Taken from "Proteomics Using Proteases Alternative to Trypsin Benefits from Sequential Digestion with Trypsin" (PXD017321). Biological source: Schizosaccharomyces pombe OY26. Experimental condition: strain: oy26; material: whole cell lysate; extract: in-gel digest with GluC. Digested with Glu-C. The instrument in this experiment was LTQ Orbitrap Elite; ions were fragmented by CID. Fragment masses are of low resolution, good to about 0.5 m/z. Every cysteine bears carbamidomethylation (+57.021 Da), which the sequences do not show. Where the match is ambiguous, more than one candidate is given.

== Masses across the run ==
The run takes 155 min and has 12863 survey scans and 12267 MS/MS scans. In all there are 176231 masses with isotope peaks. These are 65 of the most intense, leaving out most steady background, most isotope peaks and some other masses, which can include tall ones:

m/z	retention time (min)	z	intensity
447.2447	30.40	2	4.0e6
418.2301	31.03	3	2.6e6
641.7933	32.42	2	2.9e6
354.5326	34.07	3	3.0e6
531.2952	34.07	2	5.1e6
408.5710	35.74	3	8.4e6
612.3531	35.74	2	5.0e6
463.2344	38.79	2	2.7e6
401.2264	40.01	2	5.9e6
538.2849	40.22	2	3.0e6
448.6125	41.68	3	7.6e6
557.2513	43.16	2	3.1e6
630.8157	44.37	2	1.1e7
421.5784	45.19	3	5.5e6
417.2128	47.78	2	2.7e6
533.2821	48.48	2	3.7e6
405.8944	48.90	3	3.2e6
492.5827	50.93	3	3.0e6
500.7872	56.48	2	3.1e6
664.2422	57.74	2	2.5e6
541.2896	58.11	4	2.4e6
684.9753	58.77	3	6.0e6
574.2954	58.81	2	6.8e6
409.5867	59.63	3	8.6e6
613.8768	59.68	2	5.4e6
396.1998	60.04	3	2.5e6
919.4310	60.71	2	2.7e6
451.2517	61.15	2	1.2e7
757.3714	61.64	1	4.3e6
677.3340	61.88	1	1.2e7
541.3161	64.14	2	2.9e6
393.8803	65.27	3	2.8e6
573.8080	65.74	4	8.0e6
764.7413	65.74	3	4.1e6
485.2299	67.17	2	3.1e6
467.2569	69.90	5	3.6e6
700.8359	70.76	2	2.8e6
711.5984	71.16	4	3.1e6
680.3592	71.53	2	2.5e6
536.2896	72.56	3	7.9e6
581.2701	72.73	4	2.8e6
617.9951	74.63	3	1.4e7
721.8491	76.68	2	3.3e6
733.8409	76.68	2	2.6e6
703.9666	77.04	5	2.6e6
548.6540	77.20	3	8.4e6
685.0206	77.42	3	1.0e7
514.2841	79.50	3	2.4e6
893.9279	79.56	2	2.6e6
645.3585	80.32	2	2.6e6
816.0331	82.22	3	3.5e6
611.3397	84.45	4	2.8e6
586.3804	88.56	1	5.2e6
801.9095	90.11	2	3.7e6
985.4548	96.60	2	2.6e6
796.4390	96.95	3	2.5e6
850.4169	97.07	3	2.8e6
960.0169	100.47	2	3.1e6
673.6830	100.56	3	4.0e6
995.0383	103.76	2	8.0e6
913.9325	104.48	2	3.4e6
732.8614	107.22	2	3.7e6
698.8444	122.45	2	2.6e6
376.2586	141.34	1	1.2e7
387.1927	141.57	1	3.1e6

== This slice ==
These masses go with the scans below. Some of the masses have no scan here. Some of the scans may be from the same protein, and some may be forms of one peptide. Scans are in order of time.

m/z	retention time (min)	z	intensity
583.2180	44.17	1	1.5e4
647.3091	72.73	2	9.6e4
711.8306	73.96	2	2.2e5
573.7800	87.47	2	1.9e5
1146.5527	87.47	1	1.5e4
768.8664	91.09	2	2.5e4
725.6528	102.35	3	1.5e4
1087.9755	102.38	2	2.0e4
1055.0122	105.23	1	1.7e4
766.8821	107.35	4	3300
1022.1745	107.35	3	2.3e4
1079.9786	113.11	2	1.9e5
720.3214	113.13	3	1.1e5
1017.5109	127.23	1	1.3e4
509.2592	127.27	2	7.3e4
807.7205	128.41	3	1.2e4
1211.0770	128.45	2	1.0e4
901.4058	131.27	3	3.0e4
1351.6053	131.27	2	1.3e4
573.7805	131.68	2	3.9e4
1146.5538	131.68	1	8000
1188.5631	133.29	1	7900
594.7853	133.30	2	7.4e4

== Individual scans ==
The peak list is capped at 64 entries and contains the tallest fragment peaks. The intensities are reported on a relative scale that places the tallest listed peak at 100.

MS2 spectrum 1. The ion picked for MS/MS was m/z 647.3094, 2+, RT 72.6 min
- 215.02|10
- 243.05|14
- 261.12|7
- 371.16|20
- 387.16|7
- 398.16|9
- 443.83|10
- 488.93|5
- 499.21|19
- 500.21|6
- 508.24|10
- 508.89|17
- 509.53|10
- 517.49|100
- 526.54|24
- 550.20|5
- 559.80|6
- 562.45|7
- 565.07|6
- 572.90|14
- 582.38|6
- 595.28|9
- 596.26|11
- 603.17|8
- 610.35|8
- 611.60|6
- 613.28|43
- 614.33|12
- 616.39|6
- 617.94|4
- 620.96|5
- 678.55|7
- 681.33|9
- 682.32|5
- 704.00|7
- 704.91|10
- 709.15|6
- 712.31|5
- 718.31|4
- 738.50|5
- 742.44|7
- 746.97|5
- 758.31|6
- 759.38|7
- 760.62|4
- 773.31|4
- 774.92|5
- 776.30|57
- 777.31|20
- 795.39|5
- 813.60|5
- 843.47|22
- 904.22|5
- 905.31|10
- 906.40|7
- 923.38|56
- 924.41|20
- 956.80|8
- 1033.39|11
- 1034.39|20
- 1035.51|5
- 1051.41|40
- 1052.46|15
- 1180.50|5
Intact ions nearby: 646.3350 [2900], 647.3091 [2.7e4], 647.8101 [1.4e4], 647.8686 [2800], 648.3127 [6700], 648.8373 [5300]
Candidate peptides:
  IEQFYNTHIE [99%]
Protein: ATP-dependent RNA helicase eIF4A (tif1, P47943)
Matched peaks: a2+ 215.02; b2+ 243.05; y2+ 261.12; b3+ 371.16; y3+ 398.16; y4+ 499.21; b8++ or y8-H2O++ 517.49; y8++ 526.54; y5-H2O+ 595.28; y5-NH3+ 596.26; y5+ 613.28; y5+ iso1 614.33; b5+ 681.33; b5+ iso1 682.32; y6-H2O+ 758.31; y6-NH3+ 759.38; y6+ 776.30; b6+ 795.39; y7-H2O+ 905.31; y7+ 923.38; y7+ iso1 924.41; b8+ 1033.39; y8-NH3+ 1034.39; y8-NH3+ iso1 1035.51; y8+ 1051.41; y8+ iso1 1052.46; y9+ 1180.50

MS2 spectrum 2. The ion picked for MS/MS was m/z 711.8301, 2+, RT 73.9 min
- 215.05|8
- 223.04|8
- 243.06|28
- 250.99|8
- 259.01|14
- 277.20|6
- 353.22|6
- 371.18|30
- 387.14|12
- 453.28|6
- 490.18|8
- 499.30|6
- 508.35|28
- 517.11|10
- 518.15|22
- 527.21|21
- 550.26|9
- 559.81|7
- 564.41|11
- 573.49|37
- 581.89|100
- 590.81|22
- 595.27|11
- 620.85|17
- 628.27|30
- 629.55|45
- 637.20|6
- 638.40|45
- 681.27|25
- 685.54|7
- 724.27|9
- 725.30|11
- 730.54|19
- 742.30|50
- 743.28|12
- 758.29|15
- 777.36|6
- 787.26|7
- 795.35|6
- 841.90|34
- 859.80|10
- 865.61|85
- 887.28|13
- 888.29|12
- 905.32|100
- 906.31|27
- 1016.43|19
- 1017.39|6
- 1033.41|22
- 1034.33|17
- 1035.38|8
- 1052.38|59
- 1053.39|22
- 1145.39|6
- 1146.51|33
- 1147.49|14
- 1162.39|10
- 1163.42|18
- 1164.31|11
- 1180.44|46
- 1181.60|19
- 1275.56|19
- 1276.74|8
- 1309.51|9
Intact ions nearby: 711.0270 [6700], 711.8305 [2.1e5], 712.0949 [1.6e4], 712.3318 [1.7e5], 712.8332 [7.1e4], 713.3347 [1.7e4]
Compared with scan 1, the neutral mass is about 129.04 Da heavier. Recurring here: scan 1's b2+, b3+, b5+, b6+ and b8+. Moved by the same mass: that scan's y3+ to 527.21 (y4+ here), y4+ to 628.27 (y5+ here), y5+ to 742.30 (y6+ here), y6+ to 905.32 (y7+ here), y7+ to 1052.38 (y8+ here).
Candidate peptides:
  IEQFYNTHIEE [99%]
Protein: ATP-dependent RNA helicase eIF4A (tif1, P47943)
Matched peaks: a2+ 215.05; b2+ 243.06; y2-H2O+ 259.01; y2+ 277.20; b3-H2O+ 353.22; b3+ 371.18; y7++ 453.28; a4+ 490.18; b4+ 518.15; y4+ 527.21; y9-H2O++ 581.89; y9++ 590.81; y5+ 628.27; b10++ 638.40; b5+ 681.27; y6-H2O+ 724.27; y6-NH3+ 725.30; y6+ 742.30; y6+ iso1 743.28; b6-H2O+ 777.36; b6+ 795.35; y7-H2O+ 887.28; y7+ 905.32; y7+ iso1 906.31; b8-NH3+ 1016.43; b8-NH3+ iso1 1017.39; b8+ 1033.41; b8+ iso1 1034.33; y8+ 1052.38; y8+ iso1 1053.39; b9+ 1146.51; b9+ iso1 1147.49; y9-NH3+ 1163.42; y9-NH3+ iso1 1164.31; y9+ 1180.44; y9+ iso1 1181.60; b10+ 1275.56; b10+ iso1 1276.74; y10+ 1309.51

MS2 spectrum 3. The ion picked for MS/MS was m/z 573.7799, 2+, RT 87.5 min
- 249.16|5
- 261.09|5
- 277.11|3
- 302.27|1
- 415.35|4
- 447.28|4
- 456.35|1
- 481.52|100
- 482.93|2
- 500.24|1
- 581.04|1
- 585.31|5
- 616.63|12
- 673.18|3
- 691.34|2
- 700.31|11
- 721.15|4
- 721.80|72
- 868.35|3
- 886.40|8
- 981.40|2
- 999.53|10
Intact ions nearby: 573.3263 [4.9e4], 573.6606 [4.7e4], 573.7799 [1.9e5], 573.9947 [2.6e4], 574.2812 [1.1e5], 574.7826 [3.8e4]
Candidate peptides:
  VDQLEDSVIE [99%]
Protein: ATP-dependent RNA helicase eIF4A (tif1, P47943)
Matched peaks: y2+ 261.09; y4+ 447.28; b4+ 456.35; b5+ 585.31; y6-H2O+ 673.18; y6+ 691.34; b6+ 700.31; b8-H2O+ 868.35; b8+ 886.40; b9-H2O+ 981.40; b9+ 999.53

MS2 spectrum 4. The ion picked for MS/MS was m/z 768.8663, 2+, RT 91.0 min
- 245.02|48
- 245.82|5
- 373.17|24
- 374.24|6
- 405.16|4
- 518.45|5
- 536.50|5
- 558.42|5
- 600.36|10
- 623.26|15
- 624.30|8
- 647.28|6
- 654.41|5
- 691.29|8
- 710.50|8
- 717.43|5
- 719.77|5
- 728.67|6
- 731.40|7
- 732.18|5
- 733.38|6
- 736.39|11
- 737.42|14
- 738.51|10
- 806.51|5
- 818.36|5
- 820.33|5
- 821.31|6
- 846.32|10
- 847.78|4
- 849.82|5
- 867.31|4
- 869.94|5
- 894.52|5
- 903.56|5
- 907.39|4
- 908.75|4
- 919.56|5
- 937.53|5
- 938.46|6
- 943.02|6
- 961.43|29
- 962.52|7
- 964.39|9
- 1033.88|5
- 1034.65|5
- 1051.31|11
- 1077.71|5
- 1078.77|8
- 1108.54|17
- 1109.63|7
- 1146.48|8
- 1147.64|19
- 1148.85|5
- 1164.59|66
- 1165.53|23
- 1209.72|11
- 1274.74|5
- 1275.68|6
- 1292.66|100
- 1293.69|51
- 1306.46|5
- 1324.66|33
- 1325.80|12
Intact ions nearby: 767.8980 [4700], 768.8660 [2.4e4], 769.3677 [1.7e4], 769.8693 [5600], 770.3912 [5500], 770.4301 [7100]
Candidate peptides:
  VIDTFDDMNLKPE [99%]
Protein: ATP-dependent RNA helicase eIF4A (tif1, P47943)
Matched peaks: y2+ 245.02; y3+ 373.17; y3+ iso1 374.24; b5-H2O+ 558.42; y5+ 600.36; b6+ 691.29; y6+ 731.40; b7+ 806.51; y7+ 846.32; b8+ 937.53; y8+ 961.43; y8+ iso1 962.52; b9+ 1051.31; y9+ 1108.54; y9+ iso1 1109.63; b10-H2O+ 1146.48; b10-NH3+ 1147.64; b10+ 1164.59; b10+ iso1 1165.53; y10+ 1209.72; b11-H2O+ 1274.74; b11-NH3+ 1275.68; b11+ 1292.66; b11+ iso1 1293.69; y11-H2O+ 1306.46; y11+ 1324.66; y11+ iso1 1325.80

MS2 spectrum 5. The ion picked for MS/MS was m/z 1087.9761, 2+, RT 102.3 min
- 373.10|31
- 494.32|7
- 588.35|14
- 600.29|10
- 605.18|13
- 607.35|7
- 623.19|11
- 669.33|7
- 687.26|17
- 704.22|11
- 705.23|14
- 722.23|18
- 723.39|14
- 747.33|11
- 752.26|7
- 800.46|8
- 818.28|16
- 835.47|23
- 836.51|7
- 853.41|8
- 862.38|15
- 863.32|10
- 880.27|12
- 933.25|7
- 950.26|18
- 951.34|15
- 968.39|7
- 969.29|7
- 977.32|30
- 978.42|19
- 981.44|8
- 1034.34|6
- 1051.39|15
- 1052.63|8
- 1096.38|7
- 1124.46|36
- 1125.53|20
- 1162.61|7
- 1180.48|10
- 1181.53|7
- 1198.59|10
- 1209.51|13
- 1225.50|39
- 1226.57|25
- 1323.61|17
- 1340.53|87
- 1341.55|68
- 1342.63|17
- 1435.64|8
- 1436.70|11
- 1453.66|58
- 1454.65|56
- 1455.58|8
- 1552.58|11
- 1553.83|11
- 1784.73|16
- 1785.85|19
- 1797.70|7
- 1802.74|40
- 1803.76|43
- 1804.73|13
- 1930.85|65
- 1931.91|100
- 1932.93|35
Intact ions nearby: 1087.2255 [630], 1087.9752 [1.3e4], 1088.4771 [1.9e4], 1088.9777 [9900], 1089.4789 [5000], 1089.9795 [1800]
Relative to scan 4, the neutral mass is about 638.22 Da heavier. Shared peaks include that scan's y3+ and y5+. Moved by the same mass: that scan's b10+ to 1802.74 (b15+ here), b11+ to 1930.85 (b16+ here).
Candidate peptides:
  TNYDEVIDTFDDM[Oxidation]NLKPE [99%]
Protein: ATP-dependent RNA helicase eIF4A (tif1, P47943)
Matched peaks: y3+ 373.10; b4+ 494.32; y5+ 600.29; b5-H2O+ 605.18; b5+ 623.19; b6-H2O+ 704.22; b6-NH3+ 705.23; b6+ 722.23; y6+ 747.33; b7-NH3+ 818.28; b7+ 835.47; b7+ iso1 836.51; y7+ 862.38; y7+ iso1 863.32; b8-NH3+ 933.25; b8+ 950.26; y8+ 977.32; y8+ iso1 978.42; b9-NH3+ 1034.34; b9+ 1051.39; y9+ 1124.46; y9+ iso1 1125.53; b10-H2O+ 1180.48; b10+ 1198.59; y10+ 1225.50; y10+ iso1 1226.57; y11-NH3+ 1323.61; y11+ 1340.53; y11+ iso1 1341.55; y12-H2O+ 1435.64; y12+ 1453.66; y12+ iso1 1454.65; y13+ 1552.58; b15-H2O+ 1784.73; b15+ 1802.74; b15+ iso1 1803.76; b16+ 1930.85

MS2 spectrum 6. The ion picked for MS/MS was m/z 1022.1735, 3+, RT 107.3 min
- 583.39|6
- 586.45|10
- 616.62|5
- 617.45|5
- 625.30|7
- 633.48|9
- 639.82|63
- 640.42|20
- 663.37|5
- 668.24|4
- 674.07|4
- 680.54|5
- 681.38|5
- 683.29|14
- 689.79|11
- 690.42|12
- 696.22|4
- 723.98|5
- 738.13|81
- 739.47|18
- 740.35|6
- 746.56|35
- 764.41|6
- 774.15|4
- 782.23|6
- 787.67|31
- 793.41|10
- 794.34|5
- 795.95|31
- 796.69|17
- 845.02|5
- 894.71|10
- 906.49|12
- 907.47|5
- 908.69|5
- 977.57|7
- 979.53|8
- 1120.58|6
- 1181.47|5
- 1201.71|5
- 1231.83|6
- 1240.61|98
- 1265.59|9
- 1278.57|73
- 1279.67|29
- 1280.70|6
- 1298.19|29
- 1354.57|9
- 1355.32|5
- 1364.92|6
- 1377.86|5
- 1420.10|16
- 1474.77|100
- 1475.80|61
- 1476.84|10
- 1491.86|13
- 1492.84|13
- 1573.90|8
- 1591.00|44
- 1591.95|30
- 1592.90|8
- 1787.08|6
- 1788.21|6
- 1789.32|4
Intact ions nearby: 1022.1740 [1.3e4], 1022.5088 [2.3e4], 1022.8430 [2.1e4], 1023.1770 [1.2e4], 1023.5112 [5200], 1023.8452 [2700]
Candidate peptides:
  LIMLDPYYRVNLVPVPSDSQTSQHYE [99%]
Protein: Dolichyl-diphosphooligosaccharide--protein glycosyltransferase subunit wbp1 (wbp1, O59866)
Matched peaks: b9++ 583.39; b5+ 586.45; y11++ 639.82; y5+ 663.37; b6+ 683.29; b11++ or y12++ 689.79; y13++ 738.13; b12++ 746.56; y6+ 764.41; y14++ 787.67; b13++ 795.95; y8+ 979.53; y10+ 1181.47; b21++ 1201.71; y11+ 1278.57; y11+ iso1 1279.67; y23++ 1354.57; y24++ 1420.10; y13+ 1474.77; y13+ iso1 1475.80; b12+ 1491.86; b12+ iso1 1492.84; b13+ 1591.00; b13+ iso1 1591.95; b15+ 1787.08; b15+ iso1 1788.21

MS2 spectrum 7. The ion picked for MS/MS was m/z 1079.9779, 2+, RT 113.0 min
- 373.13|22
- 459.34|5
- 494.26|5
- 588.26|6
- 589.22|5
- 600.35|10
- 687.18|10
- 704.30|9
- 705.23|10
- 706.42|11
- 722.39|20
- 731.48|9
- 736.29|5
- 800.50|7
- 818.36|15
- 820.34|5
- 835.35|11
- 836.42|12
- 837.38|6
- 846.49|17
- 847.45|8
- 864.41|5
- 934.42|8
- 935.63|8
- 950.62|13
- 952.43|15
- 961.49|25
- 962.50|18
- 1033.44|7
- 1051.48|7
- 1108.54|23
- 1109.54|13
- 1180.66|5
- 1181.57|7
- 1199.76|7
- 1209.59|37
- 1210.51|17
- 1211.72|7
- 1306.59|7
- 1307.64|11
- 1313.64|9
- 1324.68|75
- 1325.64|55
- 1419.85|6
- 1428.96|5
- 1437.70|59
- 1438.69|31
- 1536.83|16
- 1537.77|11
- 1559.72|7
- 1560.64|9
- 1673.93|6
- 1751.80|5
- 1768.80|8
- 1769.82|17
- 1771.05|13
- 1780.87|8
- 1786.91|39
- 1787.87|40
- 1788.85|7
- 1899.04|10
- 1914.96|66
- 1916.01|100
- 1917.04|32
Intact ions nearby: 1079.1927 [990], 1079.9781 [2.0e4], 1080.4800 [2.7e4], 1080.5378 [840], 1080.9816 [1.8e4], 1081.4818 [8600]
Compared with scan 5, this peptide measures about 16.00 Da lighter. Recurring here: scan 5's b4+, b6+, b7+, b8+, b9+, y3+ and y5+. Moved by the same mass: scan 5's b15+ to 1786.91, b16+ to 1914.96, y6+ to 731.48, y7+ to 846.49, y8+ to 961.49.
Candidate peptides:
  TNYDEVIDTFDDMNLKPE [99%]
Protein: ATP-dependent RNA helicase eIF4A (tif1, P47943)
Matched peaks: y3+ 373.13; b4+ 494.26; y5+ 600.35; b6-H2O+ 704.30; b6-NH3+ 705.23; b6+ 722.39; y6+ 731.48; b7-NH3+ 818.36; b7+ 835.35; y7+ 846.49; y7+ iso1 847.45; b8+ 950.62; y8+ 961.49; y8+ iso1 962.50; b9-H2O+ 1033.44; b9+ 1051.48; y9+ 1108.54; y9+ iso1 1109.54; b10-H2O+ 1180.66; b10-NH3+ 1181.57; y10+ 1209.59; y10+ iso1 1210.51; y11-H2O+ 1306.59; y11-NH3+ 1307.64; b11+ 1313.64; y11+ 1324.68; y11+ iso1 1325.64; y12-H2O+ 1419.85; y12+ 1437.70; y12+ iso1 1438.69; y13+ 1536.83; y13+ iso1 1537.77; b13+ 1559.72; b14+ 1673.93; b15-H2O+ 1768.80; b15-NH3+ 1769.82; y15+ 1780.87; b15+ 1786.91; b15+ iso1 1787.87; b16+ 1914.96

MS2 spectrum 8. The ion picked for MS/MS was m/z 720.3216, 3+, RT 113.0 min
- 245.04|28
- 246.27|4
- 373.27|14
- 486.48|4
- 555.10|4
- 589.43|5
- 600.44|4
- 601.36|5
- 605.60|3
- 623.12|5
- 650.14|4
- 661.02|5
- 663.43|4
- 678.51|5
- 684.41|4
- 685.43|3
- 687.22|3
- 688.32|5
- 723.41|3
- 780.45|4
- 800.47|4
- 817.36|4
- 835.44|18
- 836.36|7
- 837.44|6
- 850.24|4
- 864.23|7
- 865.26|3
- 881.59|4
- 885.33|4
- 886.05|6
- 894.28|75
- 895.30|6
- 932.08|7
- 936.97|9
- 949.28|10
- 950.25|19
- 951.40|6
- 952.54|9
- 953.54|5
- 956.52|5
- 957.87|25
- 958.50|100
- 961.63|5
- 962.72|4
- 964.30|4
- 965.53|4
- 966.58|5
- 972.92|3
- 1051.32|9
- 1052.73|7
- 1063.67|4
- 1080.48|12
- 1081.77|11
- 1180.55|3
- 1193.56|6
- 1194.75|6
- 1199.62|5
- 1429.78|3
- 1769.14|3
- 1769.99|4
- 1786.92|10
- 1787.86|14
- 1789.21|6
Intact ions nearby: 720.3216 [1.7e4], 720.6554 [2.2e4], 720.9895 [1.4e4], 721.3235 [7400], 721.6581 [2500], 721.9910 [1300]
Same neutral mass as scan 7, at another charge and at about the same time. Shared peaks include scan 7's b7+, b8+, b9+, b15+, y3+ and y5+.
Candidate peptides:
  TNYDEVIDTFDDMNLKPE [99%]
Protein: ATP-dependent RNA helicase eIF4A (tif1, P47943)
Matched peaks: y2+ 245.04; y3+ 373.27; y4+ 486.48; y5+ 600.44; y10++ 605.60; b5+ 623.12; b13++ 780.45; b7-H2O+ 817.36; b7+ 835.44; b7+ iso1 836.36; b15++ 894.28; b16-H2O++ or b16-NH3++ 949.28; b8+ 950.25; b8+ iso1 951.40; b16++ 957.87; b9+ 1051.32; b10-H2O+ 1180.55; b15+ 1786.92; b15+ iso1 1787.86

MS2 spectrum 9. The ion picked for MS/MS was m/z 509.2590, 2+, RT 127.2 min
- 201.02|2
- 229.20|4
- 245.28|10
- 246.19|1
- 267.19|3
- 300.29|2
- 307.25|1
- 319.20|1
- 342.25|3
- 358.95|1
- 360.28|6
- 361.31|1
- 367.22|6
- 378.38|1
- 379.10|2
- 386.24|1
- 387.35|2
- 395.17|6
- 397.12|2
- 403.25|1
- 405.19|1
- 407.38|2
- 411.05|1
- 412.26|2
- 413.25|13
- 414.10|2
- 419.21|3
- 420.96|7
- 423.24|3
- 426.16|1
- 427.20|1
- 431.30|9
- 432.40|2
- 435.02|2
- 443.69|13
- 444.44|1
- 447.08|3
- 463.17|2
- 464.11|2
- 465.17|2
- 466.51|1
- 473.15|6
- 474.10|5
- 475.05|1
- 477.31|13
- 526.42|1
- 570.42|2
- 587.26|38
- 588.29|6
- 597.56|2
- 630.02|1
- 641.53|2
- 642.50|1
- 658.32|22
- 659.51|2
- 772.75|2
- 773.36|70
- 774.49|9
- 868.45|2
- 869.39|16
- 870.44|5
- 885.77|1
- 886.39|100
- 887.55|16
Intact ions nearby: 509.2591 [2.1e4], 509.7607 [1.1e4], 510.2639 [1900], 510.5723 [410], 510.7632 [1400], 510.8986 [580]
Candidate peptides:
  MPMNIADLI [98%]
Protein: ATP-dependent RNA helicase eIF4A (tif1, P47943)
Matched peaks: b2+ 229.20; y2+ 245.28; y4-H2O+ 413.25; y4-H2O+ iso1 414.10; y4+ 431.30; y4+ iso1 432.40; b5+ 587.26; b5+ iso1 588.29; y6+ or b6+ 658.32; b7+ 773.36; b7+ iso1 774.49; b8-NH3+ or y8-NH3+ 869.39; y8+ or b8+ 886.39

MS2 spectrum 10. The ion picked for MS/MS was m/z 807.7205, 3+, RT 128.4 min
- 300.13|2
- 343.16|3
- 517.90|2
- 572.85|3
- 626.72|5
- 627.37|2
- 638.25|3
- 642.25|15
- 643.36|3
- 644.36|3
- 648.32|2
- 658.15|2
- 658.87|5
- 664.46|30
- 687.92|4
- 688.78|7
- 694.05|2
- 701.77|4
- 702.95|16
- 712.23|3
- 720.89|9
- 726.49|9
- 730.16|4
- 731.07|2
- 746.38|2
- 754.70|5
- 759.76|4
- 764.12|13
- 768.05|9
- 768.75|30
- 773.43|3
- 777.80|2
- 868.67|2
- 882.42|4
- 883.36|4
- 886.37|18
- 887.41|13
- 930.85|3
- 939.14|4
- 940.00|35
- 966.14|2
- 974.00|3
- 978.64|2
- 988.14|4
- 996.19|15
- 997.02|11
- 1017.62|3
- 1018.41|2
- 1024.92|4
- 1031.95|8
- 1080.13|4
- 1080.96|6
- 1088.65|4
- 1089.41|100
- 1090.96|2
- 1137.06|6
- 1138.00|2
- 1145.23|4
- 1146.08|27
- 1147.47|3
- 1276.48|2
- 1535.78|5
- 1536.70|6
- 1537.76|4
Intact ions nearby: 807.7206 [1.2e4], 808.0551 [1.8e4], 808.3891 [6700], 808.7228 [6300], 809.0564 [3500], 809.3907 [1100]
Candidate peptides:
  IEQFYNTHIEEMPMNIADLI [99%]
Protein: ATP-dependent RNA helicase eIF4A (tif1, P47943)
Matched peaks: a3+ 343.16; b10++ 638.25; b11++ 702.95; b12++ 768.75; b14++ 882.42; y8+ 886.37; y8+ iso1 887.41; b16++ 996.19; b18++ 1089.41; b12+ 1535.78

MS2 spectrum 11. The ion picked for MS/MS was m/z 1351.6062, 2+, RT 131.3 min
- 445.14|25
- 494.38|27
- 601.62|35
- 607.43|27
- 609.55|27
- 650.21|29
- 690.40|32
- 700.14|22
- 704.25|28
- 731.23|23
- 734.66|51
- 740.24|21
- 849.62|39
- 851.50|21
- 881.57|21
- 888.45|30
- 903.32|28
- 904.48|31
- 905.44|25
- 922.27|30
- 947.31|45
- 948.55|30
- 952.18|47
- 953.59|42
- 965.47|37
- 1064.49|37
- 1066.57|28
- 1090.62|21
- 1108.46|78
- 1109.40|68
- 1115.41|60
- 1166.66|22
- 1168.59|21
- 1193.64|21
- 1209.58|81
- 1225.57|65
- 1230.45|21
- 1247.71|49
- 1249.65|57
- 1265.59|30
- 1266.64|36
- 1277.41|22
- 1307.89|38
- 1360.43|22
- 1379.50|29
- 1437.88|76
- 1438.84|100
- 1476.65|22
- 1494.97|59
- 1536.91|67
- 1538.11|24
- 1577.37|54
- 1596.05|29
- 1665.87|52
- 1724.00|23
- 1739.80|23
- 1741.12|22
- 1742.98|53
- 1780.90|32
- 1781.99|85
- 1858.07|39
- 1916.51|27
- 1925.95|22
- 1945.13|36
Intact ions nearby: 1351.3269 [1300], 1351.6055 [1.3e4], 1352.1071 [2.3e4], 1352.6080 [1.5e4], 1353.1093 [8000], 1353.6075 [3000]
Against scan 7, the neutral mass is about 543.26 Da heavier. Shared peaks include that scan's y9+, y10+, y12+, y13+ and y15+. Shifted by that mass: that scan's b6+ to 1265.59 (b11+ here).
Candidate peptides:
  DSVIETNYDEVIDTFDDMNLKPE [90%]
Protein: ATP-dependent RNA helicase eIF4A (tif1, P47943)
Matched peaks: y6+ or a7+ 731.23; b8-H2O+ 904.48; b8+ 922.27; y9-H2O+ 1090.62; y9+ 1108.46; y9+ iso1 1109.40; b10+ 1166.66; y10+ 1209.58; b11-H2O+ 1247.71; b11+ 1265.59; y12+ 1437.88; b13-NH3+ 1476.65; y13+ 1536.91; y14+ 1665.87; b15-H2O+ 1724.00; y15+ 1780.90; y16-H2O+ 1925.95

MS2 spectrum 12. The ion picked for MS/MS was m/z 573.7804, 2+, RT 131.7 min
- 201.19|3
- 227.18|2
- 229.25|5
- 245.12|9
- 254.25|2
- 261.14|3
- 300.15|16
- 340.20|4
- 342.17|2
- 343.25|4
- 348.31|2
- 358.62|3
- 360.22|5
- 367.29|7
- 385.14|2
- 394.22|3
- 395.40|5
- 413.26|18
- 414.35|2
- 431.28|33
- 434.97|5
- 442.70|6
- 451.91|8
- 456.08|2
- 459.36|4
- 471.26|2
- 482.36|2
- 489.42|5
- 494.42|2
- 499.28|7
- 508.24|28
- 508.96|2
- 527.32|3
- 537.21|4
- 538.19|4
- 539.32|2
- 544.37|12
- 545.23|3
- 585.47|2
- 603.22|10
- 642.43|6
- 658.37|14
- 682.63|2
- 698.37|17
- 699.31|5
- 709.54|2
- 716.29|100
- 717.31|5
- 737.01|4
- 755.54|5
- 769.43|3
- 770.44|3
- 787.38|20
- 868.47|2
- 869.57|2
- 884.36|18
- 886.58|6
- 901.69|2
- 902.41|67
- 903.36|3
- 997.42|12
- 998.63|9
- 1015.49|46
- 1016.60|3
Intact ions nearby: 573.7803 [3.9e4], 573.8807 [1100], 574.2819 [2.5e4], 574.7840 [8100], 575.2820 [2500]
Against scan 9, the neutral mass is about 129.04 Da heavier. The peaks in common include that scan's y2+ and y4+. Shifted by that mass: scan 9's b5+ to 716.29 (b6+ here), b7+ to 902.41 (b8+ here).
Candidate peptides:
  EMPMNIADLI [99%]
Protein: ATP-dependent RNA helicase eIF4A (tif1, P47943)
Matched peaks: y2-H2O+ 227.18; y2+ 245.12; b2+ 261.14; b3-H2O+ 340.20; y3-H2O+ 342.17; y3-NH3+ 343.25; y3+ 360.22; y4-H2O+ 413.26; y4-H2O+ iso1 414.35; y4+ 431.28; b4-H2O+ 471.26; y5+ 544.37; y5+ iso1 545.23; b5+ 603.22; y6+ 658.37; b6-H2O+ 698.37; b6+ 716.29; b6+ iso1 717.31; b7-H2O+ 769.43; b7-NH3+ 770.44; b7+ 787.38; y8-H2O+ 868.47; b8-H2O+ 884.36; y8+ 886.58; b8+ 902.41; b8+ iso1 903.36; b9-H2O+ 997.42; b9+ 1015.49; b9+ iso1 1016.60

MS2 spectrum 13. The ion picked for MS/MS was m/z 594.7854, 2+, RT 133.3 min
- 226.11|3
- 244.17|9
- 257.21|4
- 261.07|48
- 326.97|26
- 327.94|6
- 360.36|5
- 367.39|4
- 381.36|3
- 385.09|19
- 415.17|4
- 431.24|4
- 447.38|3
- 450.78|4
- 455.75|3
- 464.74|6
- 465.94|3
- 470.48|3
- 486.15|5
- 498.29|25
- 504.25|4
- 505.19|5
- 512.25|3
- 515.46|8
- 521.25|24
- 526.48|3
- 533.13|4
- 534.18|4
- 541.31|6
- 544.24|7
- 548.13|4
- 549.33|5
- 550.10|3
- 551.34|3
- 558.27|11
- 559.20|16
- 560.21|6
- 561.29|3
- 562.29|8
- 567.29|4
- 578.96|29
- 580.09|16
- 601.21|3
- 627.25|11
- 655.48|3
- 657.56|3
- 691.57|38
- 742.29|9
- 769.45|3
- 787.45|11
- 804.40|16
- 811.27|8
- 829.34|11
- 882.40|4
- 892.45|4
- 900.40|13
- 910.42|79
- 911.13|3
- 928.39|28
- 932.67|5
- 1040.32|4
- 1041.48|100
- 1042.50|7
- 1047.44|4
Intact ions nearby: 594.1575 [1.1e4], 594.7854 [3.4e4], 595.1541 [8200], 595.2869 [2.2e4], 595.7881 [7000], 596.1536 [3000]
Compared with scan 3, the neutral mass is about 42.01 Da heavier. The peaks in common include that scan's y2+. Shifted by that mass: scan 3's b4+ to 498.29, b5+ to 627.25, b6+ to 742.29, b8+ to 928.39, b9+ to 1041.48.
Candidate peptides:
  [Acetyl]-VDQLEDSVIE [99%]
Protein: ATP-dependent RNA helicase eIF4A (tif1, P47943)
Matched peaks: b2+ 257.21; y2+ 261.07; b3+ 385.09; b4+ 498.29; y5-H2O+ 544.24; y5+ 562.29; b5+ 627.25; b6+ 742.29; y7+ 804.40; b7-H2O+ 811.27; b7+ 829.34; a8+ 900.40; b8-H2O+ 910.42; b8+ 928.39; b9+ 1041.48; b9+ iso1 1042.50; y9+ 1047.44

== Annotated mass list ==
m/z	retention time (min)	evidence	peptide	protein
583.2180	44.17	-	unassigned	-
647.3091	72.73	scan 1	IEQFYNTHIE	tif1
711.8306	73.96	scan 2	IEQFYNTHIEE	tif1
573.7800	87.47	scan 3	VDQLEDSVIE	tif1
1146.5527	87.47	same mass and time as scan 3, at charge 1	VDQLEDSVIE	tif1
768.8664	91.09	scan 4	VIDTFDDMNLKPE	tif1
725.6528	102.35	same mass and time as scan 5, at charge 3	TNYDEVIDTFDDM[Oxidation]NLKPE	tif1
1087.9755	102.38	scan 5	TNYDEVIDTFDDM[Oxidation]NLKPE	tif1
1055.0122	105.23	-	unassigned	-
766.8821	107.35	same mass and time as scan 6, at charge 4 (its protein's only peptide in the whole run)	LIMLDPYYRVNLVPVPSDSQTSQHYE	wbp1 (rests on one peptide)
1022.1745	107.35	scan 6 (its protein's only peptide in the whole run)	LIMLDPYYRVNLVPVPSDSQTSQHYE	wbp1 (rests on one peptide)
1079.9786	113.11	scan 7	TNYDEVIDTFDDMNLKPE	tif1
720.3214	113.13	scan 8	TNYDEVIDTFDDMNLKPE	tif1
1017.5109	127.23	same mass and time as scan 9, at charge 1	MPMNIADLI	tif1
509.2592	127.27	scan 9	MPMNIADLI	tif1
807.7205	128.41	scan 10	IEQFYNTHIEEMPMNIADLI	tif1
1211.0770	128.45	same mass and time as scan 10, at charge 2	IEQFYNTHIEEMPMNIADLI	tif1
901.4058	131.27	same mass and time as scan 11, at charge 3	DSVIETNYDEVIDTFDDMNLKPE	tif1
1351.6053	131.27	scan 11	DSVIETNYDEVIDTFDDMNLKPE	tif1
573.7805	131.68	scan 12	EMPMNIADLI	tif1
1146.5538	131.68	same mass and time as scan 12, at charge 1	EMPMNIADLI	tif1
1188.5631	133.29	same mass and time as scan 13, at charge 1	[Acetyl]-VDQLEDSVIE	tif1
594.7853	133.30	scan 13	[Acetyl]-VDQLEDSVIE	tif1

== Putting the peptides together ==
- Scans 1, 2, 3, 4, 5, 7, 8, 9, 10, 11, 12 and 13: 9 peptides of ATP-dependent RNA helicase eIF4A (tif1, P47943). These scans cover residues 2-29 and 373-392 of its 392 residues.